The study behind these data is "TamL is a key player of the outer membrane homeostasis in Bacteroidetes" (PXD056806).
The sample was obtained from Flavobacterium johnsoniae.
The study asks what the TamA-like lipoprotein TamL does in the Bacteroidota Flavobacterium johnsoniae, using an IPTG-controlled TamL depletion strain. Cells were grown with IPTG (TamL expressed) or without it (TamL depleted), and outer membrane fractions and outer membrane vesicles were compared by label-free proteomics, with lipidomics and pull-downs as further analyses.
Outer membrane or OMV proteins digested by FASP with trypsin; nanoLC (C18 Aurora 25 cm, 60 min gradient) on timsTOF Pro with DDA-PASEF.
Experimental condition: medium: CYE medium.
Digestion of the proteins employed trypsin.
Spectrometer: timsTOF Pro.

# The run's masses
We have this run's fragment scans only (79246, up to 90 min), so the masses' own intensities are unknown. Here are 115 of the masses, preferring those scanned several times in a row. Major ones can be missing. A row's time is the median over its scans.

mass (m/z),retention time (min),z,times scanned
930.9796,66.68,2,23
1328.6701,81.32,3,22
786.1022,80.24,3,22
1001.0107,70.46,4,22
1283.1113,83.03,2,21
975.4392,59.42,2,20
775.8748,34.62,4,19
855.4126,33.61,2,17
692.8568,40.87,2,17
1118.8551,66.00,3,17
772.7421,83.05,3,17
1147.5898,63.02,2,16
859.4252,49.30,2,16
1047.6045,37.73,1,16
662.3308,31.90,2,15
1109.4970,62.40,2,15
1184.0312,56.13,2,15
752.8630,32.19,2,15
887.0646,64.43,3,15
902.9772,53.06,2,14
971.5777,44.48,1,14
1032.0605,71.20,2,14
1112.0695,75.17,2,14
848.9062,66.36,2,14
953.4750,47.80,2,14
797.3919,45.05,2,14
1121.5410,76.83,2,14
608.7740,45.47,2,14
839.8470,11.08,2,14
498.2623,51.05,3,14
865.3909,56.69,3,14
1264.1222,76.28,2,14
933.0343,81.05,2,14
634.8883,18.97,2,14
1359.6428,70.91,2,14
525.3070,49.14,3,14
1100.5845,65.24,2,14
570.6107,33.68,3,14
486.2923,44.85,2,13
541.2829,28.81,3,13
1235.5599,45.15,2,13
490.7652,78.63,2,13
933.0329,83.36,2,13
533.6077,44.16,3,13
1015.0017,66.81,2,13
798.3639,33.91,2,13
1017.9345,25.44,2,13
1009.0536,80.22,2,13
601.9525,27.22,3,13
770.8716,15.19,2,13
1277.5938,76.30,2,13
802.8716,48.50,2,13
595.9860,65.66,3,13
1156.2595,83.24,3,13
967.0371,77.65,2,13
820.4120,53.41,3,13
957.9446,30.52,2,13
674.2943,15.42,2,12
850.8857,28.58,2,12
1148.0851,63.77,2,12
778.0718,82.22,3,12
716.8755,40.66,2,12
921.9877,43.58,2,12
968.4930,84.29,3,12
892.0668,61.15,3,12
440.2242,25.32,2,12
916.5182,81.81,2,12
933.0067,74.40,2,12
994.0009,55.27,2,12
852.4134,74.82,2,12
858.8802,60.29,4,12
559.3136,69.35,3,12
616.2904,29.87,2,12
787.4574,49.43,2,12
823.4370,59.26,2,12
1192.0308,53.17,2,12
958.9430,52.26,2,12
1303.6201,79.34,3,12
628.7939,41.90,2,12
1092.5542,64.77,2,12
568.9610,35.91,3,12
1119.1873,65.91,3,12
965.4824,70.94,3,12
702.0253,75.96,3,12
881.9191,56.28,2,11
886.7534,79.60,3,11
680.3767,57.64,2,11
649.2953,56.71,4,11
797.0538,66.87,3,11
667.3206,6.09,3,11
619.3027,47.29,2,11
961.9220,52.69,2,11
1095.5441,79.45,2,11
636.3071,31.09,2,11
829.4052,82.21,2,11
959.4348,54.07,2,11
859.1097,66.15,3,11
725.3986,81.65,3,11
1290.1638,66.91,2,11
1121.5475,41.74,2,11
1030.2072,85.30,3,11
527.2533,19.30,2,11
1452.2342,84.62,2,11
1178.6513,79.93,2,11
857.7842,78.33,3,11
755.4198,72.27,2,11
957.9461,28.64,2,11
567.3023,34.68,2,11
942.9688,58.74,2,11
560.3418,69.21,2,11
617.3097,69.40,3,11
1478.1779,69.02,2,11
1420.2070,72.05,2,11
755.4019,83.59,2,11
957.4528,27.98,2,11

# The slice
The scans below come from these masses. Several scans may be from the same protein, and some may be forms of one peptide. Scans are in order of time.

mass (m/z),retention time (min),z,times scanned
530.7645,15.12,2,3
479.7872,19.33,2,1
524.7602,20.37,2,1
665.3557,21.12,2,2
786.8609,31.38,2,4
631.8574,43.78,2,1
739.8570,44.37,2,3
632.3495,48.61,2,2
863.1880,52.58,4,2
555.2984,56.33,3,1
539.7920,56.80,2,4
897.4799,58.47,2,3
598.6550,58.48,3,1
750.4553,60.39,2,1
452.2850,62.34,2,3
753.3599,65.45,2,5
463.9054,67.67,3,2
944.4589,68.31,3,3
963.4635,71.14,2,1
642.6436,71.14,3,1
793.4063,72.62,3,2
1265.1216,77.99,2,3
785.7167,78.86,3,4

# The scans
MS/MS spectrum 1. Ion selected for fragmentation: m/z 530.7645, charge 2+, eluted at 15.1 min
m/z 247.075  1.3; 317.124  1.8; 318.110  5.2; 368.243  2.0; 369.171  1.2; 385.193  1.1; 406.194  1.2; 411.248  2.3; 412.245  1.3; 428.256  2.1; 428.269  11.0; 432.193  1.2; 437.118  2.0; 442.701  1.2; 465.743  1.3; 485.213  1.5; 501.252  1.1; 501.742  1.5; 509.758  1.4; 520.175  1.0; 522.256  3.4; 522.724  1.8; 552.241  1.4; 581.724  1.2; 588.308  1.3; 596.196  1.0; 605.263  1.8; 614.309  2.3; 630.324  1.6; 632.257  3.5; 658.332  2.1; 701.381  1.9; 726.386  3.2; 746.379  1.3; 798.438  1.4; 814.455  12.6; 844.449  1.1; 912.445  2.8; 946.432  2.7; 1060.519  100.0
Putative IDs:
1. MDLLTENPK - speculative, 30%
2. anything else - fair, 70%
Peak assignments: 247.075 -> b2; 522.256 -> precursor-NH3²⁺; 588.308 -> y5; 701.381 -> y6; 814.455 -> y7

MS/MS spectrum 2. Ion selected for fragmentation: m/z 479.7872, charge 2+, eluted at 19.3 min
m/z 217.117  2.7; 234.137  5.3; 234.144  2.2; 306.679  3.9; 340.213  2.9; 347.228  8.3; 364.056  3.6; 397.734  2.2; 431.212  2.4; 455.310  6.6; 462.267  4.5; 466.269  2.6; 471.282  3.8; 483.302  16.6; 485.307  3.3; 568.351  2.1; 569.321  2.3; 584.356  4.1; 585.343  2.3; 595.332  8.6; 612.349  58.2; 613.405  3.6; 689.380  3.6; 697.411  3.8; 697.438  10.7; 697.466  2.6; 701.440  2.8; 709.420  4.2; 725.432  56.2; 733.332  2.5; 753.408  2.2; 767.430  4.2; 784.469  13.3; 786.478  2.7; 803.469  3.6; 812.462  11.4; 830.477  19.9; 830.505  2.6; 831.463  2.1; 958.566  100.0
Putative IDs:
1. RINVEISK - firm, 98%
Peak assignments: 217.117 -> y2-NH3; 234.144 -> y2; 306.679 -> b5²⁺; 347.228 -> y3; 397.734 -> b7-H2O²⁺; 455.310 -> a4; 466.269 -> b4-NH3; 471.282 -> precursor-NH3²⁺; 483.302 -> b4; 612.349 -> b5; 689.380 -> y6; 697.438 -> a6; 725.432 -> b6; 784.469 -> y7-H2O; 812.462 -> b7; 958.566 -> precursor

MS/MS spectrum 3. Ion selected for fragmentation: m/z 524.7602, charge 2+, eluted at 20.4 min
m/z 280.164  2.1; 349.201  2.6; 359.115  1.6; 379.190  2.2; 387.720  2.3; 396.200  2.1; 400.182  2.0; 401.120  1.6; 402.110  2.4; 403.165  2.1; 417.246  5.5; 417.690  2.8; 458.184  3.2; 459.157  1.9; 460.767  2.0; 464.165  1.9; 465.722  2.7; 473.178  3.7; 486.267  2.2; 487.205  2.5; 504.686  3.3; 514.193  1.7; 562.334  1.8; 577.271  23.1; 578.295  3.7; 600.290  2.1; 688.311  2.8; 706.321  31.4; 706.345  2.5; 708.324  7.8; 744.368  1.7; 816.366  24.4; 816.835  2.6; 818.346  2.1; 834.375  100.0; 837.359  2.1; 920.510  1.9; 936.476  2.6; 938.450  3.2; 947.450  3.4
Putative IDs:
1. TIQEC[Carbamidomethyl]IER - firm, 99%
Peak assignments: 403.165 -> internal EC[Carbamidomethyl]I; 417.246 -> y3; 417.690 -> y6²⁺; 465.722 -> y7-NH3²⁺; 577.271 -> y4; 688.311 -> y5-H2O; 706.321 -> y5; 816.366 -> y6-H2O; 834.375 -> y6; 947.450 -> y7

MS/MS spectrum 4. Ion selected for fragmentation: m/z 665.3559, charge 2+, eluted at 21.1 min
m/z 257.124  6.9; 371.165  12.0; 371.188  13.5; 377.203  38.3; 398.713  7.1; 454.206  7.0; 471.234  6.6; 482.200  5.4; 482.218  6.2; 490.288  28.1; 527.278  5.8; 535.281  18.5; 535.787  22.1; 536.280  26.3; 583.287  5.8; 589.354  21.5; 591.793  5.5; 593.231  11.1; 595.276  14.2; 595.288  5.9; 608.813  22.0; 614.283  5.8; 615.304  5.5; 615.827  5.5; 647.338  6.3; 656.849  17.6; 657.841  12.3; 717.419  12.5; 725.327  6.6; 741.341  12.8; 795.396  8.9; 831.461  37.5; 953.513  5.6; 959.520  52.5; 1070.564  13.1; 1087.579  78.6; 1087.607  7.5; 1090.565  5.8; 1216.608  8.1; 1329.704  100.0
Putative IDs:
1. LEQQNQVLETK - firm, 99%
Peak assignments: 257.124 -> internal QQ; 371.165 -> internal QQN; 371.188 -> b3; 377.203 -> y3; 482.218 -> b4-NH3; 490.288 -> y4; 535.281 -> y9-H2O²⁺; 535.787 -> y9-NH3²⁺; 589.354 -> y5; 595.288 -> b5-H2O; 608.813 -> y10²⁺; 656.849 -> precursor-NH3²⁺; 717.419 -> y6; 741.341 -> b6; 831.461 -> y7; 953.513 -> b8; 959.520 -> y8; 1070.564 -> y9-NH3; 1087.579 -> y9; 1216.608 -> y10; 1329.704 -> precursor

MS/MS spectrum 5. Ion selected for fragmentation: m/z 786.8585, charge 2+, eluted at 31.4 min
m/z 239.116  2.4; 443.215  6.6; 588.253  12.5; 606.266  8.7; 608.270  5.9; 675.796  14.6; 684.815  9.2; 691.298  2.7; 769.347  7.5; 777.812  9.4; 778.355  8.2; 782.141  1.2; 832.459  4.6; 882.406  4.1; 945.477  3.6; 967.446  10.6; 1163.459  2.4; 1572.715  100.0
Putative IDs:
1. FGHTYLYDGGTGER - tentative, 60%
2. anything else - tentative, 40%
Peak assignments: 588.253 -> b5-H2O; 606.266 -> b5; 684.815 -> y12²⁺; 691.298 -> y7; 882.406 -> b7; 967.446 -> y9

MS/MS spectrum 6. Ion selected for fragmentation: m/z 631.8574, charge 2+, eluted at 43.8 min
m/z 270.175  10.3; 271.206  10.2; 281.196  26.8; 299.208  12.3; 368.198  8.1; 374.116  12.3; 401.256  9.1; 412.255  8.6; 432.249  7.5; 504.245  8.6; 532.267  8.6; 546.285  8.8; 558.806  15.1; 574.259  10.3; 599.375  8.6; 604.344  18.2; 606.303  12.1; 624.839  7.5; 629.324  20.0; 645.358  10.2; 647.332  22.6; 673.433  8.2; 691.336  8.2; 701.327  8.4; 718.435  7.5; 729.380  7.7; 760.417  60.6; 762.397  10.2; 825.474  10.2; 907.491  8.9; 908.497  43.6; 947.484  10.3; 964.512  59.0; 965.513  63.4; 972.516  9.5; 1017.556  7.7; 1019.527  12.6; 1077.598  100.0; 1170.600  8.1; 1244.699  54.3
Putative IDs:
1. GKLGFLTNGEVK - firm, 99%
Peak assignments: 281.196 -> b3-H2O; 299.208 -> b3; 432.249 -> y4; 546.285 -> y5; 558.806 -> b11²⁺; 629.324 -> y6-H2O; 647.332 -> y6; 760.417 -> y7; 907.491 -> y8; 947.484 -> y9-NH3; 964.512 -> y9; 965.513 -> y9 13C; 1017.556 -> b10; 1077.598 -> y10

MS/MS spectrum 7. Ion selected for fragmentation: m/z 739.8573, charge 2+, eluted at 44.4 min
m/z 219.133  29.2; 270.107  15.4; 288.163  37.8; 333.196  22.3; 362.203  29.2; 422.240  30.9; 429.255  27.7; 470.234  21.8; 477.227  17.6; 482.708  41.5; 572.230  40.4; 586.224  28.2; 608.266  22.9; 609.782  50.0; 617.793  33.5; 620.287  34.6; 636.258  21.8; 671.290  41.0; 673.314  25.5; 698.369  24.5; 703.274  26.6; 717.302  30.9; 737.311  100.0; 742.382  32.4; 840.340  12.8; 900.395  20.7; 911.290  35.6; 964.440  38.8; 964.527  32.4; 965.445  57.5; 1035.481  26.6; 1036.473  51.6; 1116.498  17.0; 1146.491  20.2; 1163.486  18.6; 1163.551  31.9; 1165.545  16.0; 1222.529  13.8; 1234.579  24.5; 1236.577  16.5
Putative IDs:
1. MIAQANIEMDASGK - firm, 99%
Peak assignments: 362.203 -> y4; 477.227 -> y5; 608.266 -> y6; 617.793 -> y12²⁺; 737.311 -> y7; 742.382 -> b7; 964.440 -> y9; 1035.481 -> y10; 1146.491 -> y11-NH3; 1163.551 -> y11; 1234.579 -> y12

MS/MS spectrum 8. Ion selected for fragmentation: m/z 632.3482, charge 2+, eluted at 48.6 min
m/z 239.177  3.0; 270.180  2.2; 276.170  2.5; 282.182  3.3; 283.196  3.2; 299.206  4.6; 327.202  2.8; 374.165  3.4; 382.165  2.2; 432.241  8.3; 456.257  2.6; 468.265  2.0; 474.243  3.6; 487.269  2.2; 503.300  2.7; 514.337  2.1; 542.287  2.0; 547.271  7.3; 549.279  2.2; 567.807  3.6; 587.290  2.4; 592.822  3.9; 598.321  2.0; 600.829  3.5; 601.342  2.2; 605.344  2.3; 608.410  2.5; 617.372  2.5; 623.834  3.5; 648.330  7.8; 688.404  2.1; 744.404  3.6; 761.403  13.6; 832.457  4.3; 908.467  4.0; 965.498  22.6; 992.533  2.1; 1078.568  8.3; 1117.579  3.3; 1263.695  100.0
Compared with scan 6, the neutral mass is about 0.98 Da heavier. The peaks in common include that scan's b3 and y4. Moved by the same mass: that scan's y5 to 547.271, y6 to 648.330, y7 to 761.403, y8 to 908.467, y9 to 965.498.
Putative IDs:
1. GKLGFLTN[Deamidated]GEVK - firm, 99%
Peak assignments: 282.182 -> b3-NH3; 299.206 -> b3; 432.241 -> y4; 474.243 -> y9-H2O²⁺; 503.300 -> b5; 547.271 -> y5; 623.834 -> precursor-NH3²⁺; 648.330 -> y6; 761.403 -> y7; 832.457 -> b8; 908.467 -> y8; 965.498 -> y9; 1078.568 -> y10; 1117.579 -> b11; 1263.695 -> precursor

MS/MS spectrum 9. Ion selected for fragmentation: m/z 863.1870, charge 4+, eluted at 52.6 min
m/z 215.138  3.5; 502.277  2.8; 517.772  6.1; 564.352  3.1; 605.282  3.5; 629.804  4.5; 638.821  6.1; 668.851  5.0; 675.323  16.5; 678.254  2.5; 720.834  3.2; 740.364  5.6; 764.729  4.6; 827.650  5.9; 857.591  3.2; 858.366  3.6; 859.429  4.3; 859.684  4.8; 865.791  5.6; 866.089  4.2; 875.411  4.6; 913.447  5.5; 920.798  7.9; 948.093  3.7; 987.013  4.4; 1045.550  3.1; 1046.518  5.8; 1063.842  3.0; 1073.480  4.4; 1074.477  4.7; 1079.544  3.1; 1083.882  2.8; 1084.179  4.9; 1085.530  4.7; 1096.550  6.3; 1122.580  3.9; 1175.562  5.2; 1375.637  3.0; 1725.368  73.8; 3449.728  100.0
Putative IDs:
1. SILLHKEDNNQADYAIIHNTLQKDPTNSEK - tentative, 60%
2. anything else - tentative, 40%
Peak assignments: 564.352 -> b5; 675.323 -> y6; 913.447 -> b16²⁺; 1046.518 -> y9; 1079.544 -> y19²⁺; 1083.882 -> y28³⁺; 1725.368 -> precursor²⁺; 3449.728 -> precursor

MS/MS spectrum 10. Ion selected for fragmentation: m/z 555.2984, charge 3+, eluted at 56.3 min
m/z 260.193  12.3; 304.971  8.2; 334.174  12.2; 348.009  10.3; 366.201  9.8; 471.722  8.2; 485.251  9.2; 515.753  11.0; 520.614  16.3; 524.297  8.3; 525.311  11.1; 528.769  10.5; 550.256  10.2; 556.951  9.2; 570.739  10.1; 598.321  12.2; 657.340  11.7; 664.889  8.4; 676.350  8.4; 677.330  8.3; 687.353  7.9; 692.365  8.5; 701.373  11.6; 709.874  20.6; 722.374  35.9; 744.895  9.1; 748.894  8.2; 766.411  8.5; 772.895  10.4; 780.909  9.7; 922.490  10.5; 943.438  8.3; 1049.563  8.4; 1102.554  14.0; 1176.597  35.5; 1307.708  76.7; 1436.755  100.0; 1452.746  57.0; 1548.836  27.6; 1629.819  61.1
Putative IDs:
1. NLELQNNKWYTIK - good, 85%
2. anything else - speculative, 15%
Peak assignments: 260.193 -> y2; 598.321 -> b5; 692.365 -> y5-H2O; 709.874 -> y11-H2O²⁺; 766.411 -> y12-H2O²⁺; 1176.597 -> y9-H2O; 1307.708 -> y10; 1436.755 -> y11

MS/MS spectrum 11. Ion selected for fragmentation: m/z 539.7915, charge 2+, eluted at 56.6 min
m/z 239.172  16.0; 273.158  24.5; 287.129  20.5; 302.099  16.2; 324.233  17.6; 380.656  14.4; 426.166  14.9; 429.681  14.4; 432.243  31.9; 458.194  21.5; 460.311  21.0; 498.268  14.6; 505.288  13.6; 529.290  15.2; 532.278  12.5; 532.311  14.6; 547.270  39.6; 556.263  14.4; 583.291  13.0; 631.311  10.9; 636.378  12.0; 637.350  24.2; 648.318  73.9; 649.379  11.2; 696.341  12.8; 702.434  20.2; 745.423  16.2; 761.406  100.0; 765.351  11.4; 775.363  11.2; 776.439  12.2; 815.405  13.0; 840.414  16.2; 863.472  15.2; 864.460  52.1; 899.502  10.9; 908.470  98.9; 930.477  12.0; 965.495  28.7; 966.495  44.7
Compared with scan 8, this peptide measures about 185.11 Da lighter. The peaks in common include scan 8's y4, y5, y6, y7, y8 and y9.
Putative IDs:
1. LGFLTN[Deamidated]GEVK - firm, 99%
Peak assignments: 302.099 -> internal N[Deamidated]GE; 432.243 -> y4; 532.311 -> b5; 547.270 -> y5; 648.318 -> y6; 761.406 -> y7; 908.470 -> y8; 965.495 -> y9

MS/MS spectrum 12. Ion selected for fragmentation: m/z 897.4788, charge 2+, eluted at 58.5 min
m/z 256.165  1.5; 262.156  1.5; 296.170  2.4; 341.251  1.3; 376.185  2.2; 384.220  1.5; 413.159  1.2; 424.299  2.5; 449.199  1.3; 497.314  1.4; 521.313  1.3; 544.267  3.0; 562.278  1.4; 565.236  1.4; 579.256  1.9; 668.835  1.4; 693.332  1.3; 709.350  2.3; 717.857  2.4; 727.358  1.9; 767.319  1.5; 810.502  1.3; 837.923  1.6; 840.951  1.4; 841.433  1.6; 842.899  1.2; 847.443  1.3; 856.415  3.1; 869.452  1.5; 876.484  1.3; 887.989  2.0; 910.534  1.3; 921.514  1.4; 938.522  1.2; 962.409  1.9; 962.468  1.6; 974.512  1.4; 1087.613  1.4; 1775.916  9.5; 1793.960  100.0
Putative IDs:
1. IKVQNNQLFFSVDNK - good, 90%
Peak assignments: 341.251 -> b3; 376.185 -> y3; 544.267 -> y5-H2O; 562.278 -> y5; 709.350 -> y6; 727.358 -> y12²⁺; 840.951 -> y14²⁺; 856.415 -> y7; 921.514 -> b8-NH3; 1793.960 -> precursor

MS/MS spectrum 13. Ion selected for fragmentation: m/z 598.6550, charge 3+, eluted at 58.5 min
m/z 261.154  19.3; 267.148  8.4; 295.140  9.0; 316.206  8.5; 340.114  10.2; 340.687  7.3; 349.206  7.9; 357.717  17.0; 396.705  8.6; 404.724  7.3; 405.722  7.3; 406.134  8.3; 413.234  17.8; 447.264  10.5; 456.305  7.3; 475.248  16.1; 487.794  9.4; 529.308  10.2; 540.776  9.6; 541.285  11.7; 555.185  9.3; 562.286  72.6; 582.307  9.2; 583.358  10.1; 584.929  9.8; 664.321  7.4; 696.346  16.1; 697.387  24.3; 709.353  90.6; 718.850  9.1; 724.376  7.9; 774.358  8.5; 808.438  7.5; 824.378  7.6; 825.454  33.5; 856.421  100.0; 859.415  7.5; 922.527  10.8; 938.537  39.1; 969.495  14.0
Same neutral mass as scan 12, in a different charge state and at about the same time. Recurring here: that scan's y5, y6 and y7.
Putative IDs:
1. IKVQNNQLFFSVDNK - firm, 99%
Peak assignments: 261.154 -> y2; 340.687 -> b6-NH3²⁺; 349.206 -> b6²⁺; 404.724 -> b7-NH3²⁺; 413.234 -> b7²⁺; 475.248 -> y4; 540.776 -> y9-NH3²⁺; 562.286 -> y5; 583.358 -> b5; 697.387 -> b6; 709.353 -> y6; 718.850 -> y12-NH3²⁺; 808.438 -> b7-NH3; 825.454 -> b7; 856.421 -> y7; 938.537 -> b8; 969.495 -> y8

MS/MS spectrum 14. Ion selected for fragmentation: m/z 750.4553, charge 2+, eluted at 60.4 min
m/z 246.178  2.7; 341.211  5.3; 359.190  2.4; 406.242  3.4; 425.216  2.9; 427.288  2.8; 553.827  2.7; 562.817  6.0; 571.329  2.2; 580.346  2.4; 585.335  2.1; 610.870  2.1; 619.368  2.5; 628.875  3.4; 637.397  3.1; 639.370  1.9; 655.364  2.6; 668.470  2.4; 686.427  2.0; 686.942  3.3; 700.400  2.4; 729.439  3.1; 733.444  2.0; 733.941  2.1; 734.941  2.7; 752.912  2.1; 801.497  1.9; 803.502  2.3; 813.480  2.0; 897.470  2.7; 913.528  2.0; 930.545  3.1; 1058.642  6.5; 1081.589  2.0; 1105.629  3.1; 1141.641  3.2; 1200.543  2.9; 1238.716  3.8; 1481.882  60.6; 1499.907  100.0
Putative IDs:
1. QVLTKEDIITIVK - good, 90%
Peak assignments: 246.178 -> y2; 341.211 -> b3; 562.817 -> b10-NH3²⁺; 571.329 -> b10²⁺; 580.346 -> y10²⁺; 668.470 -> y6-H2O; 686.427 -> y12²⁺; 801.497 -> y7; 913.528 -> y8-NH3; 930.545 -> y8; 1058.642 -> y9; 1141.641 -> b10

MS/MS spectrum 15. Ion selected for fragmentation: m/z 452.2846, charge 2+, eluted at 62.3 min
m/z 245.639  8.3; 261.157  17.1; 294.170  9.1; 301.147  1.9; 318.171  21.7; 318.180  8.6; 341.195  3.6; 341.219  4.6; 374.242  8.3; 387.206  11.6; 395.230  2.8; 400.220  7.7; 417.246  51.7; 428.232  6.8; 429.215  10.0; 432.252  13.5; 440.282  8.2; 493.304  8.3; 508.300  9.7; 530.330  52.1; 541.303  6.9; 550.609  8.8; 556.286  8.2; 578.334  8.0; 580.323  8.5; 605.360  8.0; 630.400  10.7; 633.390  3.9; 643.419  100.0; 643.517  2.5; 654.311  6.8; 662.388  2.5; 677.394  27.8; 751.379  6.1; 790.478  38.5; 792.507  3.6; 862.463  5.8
Putative IDs:
1. LFLIVNGK - firm, 99%
Peak assignments: 261.157 -> b2; 301.147 -> y3-NH3; 318.180 -> y3; 374.242 -> b3; 400.220 -> y4-NH3; 417.246 -> y4; 530.330 -> y5; 643.419 -> y6; 790.478 -> y7

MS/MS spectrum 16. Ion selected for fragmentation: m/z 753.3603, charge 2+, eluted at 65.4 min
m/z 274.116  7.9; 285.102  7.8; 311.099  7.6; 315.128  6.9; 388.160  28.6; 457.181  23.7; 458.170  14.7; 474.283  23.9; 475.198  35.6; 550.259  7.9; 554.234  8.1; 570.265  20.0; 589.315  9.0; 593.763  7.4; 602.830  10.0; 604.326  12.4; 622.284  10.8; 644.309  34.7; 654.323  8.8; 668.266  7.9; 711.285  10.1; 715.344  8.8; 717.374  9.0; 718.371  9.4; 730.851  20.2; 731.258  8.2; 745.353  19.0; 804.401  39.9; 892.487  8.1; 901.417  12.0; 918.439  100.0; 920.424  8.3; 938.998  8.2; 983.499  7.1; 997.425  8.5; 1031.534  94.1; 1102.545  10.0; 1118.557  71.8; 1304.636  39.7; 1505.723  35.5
Putative IDs:
1. SNWSINSNEWIR - firm, 99%
Peak assignments: 274.116 -> internal WS; 388.160 -> b3; 457.181 -> b4-H2O; 458.170 -> b4-NH3; 474.283 -> y3; 475.198 -> b4; 570.265 -> b5-H2O; 644.309 -> y10-NH3²⁺; 717.374 -> y5; 804.401 -> y6; 901.417 -> y7-NH3; 918.439 -> y7; 1031.534 -> y8; 1118.557 -> y9; 1304.636 -> y10; 1505.723 -> precursor

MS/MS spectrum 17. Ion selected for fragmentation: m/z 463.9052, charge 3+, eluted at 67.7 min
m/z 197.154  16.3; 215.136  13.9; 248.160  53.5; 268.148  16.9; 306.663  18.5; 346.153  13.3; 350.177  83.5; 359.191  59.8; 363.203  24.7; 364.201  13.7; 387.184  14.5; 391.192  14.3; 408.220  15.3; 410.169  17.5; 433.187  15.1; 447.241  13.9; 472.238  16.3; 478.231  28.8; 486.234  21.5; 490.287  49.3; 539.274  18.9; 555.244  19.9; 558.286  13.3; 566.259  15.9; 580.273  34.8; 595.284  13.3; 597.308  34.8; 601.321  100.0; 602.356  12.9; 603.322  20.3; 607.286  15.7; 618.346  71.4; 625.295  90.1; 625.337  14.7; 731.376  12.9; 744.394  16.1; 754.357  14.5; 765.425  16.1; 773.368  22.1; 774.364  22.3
Putative IDs:
1. SFKDFFQLETK - firm, 99%
Peak assignments: 248.160 -> y2; 359.191 -> y3-H2O; 363.203 -> b3; 410.169 -> internal DFF; 472.238 -> internal QLET; 478.231 -> b4; 490.287 -> y4; 601.321 -> y5-NH3; 607.286 -> b5-H2O; 618.346 -> y5; 625.295 -> b5; 754.357 -> b6-H2O

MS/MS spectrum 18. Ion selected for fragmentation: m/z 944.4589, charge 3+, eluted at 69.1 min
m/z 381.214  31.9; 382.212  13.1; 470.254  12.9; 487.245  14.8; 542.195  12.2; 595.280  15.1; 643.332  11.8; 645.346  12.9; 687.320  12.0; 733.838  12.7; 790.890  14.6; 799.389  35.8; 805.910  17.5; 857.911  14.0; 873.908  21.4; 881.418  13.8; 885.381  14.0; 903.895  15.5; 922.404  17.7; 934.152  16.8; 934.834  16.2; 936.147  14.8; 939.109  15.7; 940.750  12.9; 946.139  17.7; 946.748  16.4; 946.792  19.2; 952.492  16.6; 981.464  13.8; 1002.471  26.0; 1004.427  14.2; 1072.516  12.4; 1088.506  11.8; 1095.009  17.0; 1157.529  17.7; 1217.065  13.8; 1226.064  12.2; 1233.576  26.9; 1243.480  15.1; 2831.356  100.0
Putative IDs: unknown

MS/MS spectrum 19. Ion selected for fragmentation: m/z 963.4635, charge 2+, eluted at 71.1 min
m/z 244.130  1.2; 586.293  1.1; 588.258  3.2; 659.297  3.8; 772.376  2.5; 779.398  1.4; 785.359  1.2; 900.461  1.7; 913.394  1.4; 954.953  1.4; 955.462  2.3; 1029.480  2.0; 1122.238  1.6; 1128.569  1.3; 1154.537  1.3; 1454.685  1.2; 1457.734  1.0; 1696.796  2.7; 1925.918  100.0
Putative IDs:
1. TQDKDALGALEMEFETK - good, 90%
Peak assignments: 588.258 -> b5; 659.297 -> b6; 772.376 -> b7; 913.394 -> y7; 954.953 -> precursor-NH3²⁺; 955.462 -> precursor-NH3²⁺ 13C; 1154.537 -> y10; 1696.796 -> y15

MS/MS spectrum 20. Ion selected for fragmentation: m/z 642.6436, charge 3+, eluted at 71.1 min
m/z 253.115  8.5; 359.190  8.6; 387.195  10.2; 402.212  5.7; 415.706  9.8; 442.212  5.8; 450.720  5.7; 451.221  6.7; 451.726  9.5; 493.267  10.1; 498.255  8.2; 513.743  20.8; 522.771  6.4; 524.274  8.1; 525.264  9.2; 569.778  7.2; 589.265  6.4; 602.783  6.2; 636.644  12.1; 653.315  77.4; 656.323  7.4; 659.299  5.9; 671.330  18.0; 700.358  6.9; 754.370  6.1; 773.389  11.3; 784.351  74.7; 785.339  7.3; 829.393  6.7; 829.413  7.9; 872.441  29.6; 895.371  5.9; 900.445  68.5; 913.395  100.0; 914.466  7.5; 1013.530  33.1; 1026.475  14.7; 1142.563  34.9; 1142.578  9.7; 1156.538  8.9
Putative IDs:
1. TQDKDALGALEMEFETK - good, 90%
Peak assignments: 359.190 -> y3-H2O; 442.212 -> b9-NH3²⁺; 450.720 -> b9²⁺; 498.255 -> b10-H2O²⁺; 513.743 -> y8²⁺; 524.274 -> y4; 636.644 -> precursor-H2O³⁺; 653.315 -> y5; 659.299 -> b6; 754.370 -> b7-H2O; 784.351 -> y6; 829.413 -> b8; 872.441 -> a9; 895.371 -> y7-H2O; 900.445 -> b9; 913.395 -> y7; 1013.530 -> b10; 1026.475 -> y8; 1142.563 -> b11

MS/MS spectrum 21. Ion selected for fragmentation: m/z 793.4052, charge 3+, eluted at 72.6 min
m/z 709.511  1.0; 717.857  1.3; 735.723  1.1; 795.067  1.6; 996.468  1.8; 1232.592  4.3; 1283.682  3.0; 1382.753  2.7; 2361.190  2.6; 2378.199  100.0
Putative IDs:
1. VVRDDIFTSIHVDDYSLEVR - tentative, 60%
2. anything else - tentative, 40%
Peak assignments: 996.468 -> y8; 1232.592 -> y10; 1283.682 -> b11; 1382.753 -> b12; 2378.199 -> precursor

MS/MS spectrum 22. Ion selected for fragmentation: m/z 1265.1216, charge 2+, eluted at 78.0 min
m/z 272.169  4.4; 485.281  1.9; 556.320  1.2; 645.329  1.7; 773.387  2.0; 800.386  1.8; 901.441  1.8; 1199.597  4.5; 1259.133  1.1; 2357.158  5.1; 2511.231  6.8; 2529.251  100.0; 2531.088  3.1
Putative IDs:
1. ATPIFDGASLDEINALTDEANVPR - good, 90%
Peak assignments: 272.169 -> y2; 485.281 -> y4; 556.320 -> y5; 645.329 -> b6; 773.387 -> b8; 800.386 -> y7; 901.441 -> y8; 1199.597 -> y11; 2357.158 -> y22; 2529.251 -> precursor

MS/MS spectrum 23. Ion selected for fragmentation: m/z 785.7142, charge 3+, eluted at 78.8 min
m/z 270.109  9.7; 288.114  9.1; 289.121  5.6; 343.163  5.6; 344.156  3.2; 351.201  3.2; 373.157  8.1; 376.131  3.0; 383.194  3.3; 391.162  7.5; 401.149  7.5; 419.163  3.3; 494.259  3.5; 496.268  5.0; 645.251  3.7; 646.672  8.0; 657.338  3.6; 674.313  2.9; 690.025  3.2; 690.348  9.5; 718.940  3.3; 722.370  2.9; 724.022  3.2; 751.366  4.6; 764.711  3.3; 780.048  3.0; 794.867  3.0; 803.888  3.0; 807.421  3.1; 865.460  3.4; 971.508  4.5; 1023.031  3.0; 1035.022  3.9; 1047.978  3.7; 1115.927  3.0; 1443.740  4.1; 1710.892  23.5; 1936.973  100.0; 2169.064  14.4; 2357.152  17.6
Putative IDs:
1. GETMPEPGLPESFNVLMHELK - good, 90%
Peak assignments: 270.109 -> b3-H2O; 288.114 -> b3; 391.162 -> a4; 401.149 -> b4-H2O; 419.163 -> b4; 494.259 -> internal PEPGL; 645.251 -> b6; 657.338 -> y5; 674.313 -> internal PESFNV; 722.370 -> y12²⁺; 780.048 -> precursor-NH3³⁺; 807.421 -> y14²⁺; 1443.740 -> y12; 1710.892 -> y15; 1936.973 -> y17; 2169.064 -> y19

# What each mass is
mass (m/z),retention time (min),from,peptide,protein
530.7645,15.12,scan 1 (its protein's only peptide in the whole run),MDLLTENPK (only a guess),"Aspartate aminotransferase family protein (A0A1J7BSN0), if the peptide is right (rests on one peptide)"
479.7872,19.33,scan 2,RINVEISK,RNA helicase (A0A1M7BQJ1)
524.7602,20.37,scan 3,TIQEC[Carbamidomethyl]IER,rpoB
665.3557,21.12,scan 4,LEQQNQVLETK,-
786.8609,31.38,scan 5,FGHTYLYDGGTGER (uncertain),"rpoB, if the peptide is right"
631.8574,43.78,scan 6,GKLGFLTNGEVK,Hypothetical lipoprotein (A5FGL7)
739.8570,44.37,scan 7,MIAQANIEMDASGK,rpoB
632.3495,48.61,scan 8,GKLGFLTN[Deamidated]GEVK,Hypothetical lipoprotein (A5FGL7)
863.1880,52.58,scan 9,SILLHKEDNNQADYAIIHNTLQKDPTNSEK (uncertain),"rpoB, if the peptide is right"
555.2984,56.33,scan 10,NLELQNNKWYTIK,Hypothetical lipoprotein (A5FGL7)
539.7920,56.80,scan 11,LGFLTN[Deamidated]GEVK,Hypothetical lipoprotein (A5FGL7)
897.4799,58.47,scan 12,IKVQNNQLFFSVDNK,Hypothetical lipoprotein (A5FGL7)
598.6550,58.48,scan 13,IKVQNNQLFFSVDNK,Hypothetical lipoprotein (A5FGL7)
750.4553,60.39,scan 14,QVLTKEDIITIVK,rpoB
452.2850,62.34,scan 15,LFLIVNGK,rpoB
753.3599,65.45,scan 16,SNWSINSNEWIR,Hypothetical lipoprotein (A5FGL7)
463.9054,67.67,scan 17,SFKDFFQLETK,rpoB
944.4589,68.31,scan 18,unassigned,-
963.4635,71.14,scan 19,TQDKDALGALEMEFETK,rpoB
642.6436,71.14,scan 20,TQDKDALGALEMEFETK,rpoB
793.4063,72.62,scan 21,VVRDDIFTSIHVDDYSLEVR (uncertain),"rpoB, if the peptide is right"
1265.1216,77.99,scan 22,ATPIFDGASLDEINALTDEANVPR,rpoB
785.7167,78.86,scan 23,GETMPEPGLPESFNVLMHELK,rpoB

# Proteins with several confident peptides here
- Scans 3, 7, 14, 15, 17, 19, 20, 22 and 23: 8 peptides of DNA-directed RNA polymerase subunit beta (rpoB, A5FIJ3). These scans cover residues 30-40, 81-88, 378-390, 577-590, 910-926, 938-945, 1112-1135 and 1240-1260 of its 1270 residues. Scans 5, 9 and 21 may belong here too.
- Scans 6, 8, 10, 11, 12, 13 and 16: 5 peptides of Hypothetical lipoprotein (Fjoh_2621, A5FGL7). These scans cover residues 39-50, 140-167 and 183-194 of its 203 residues.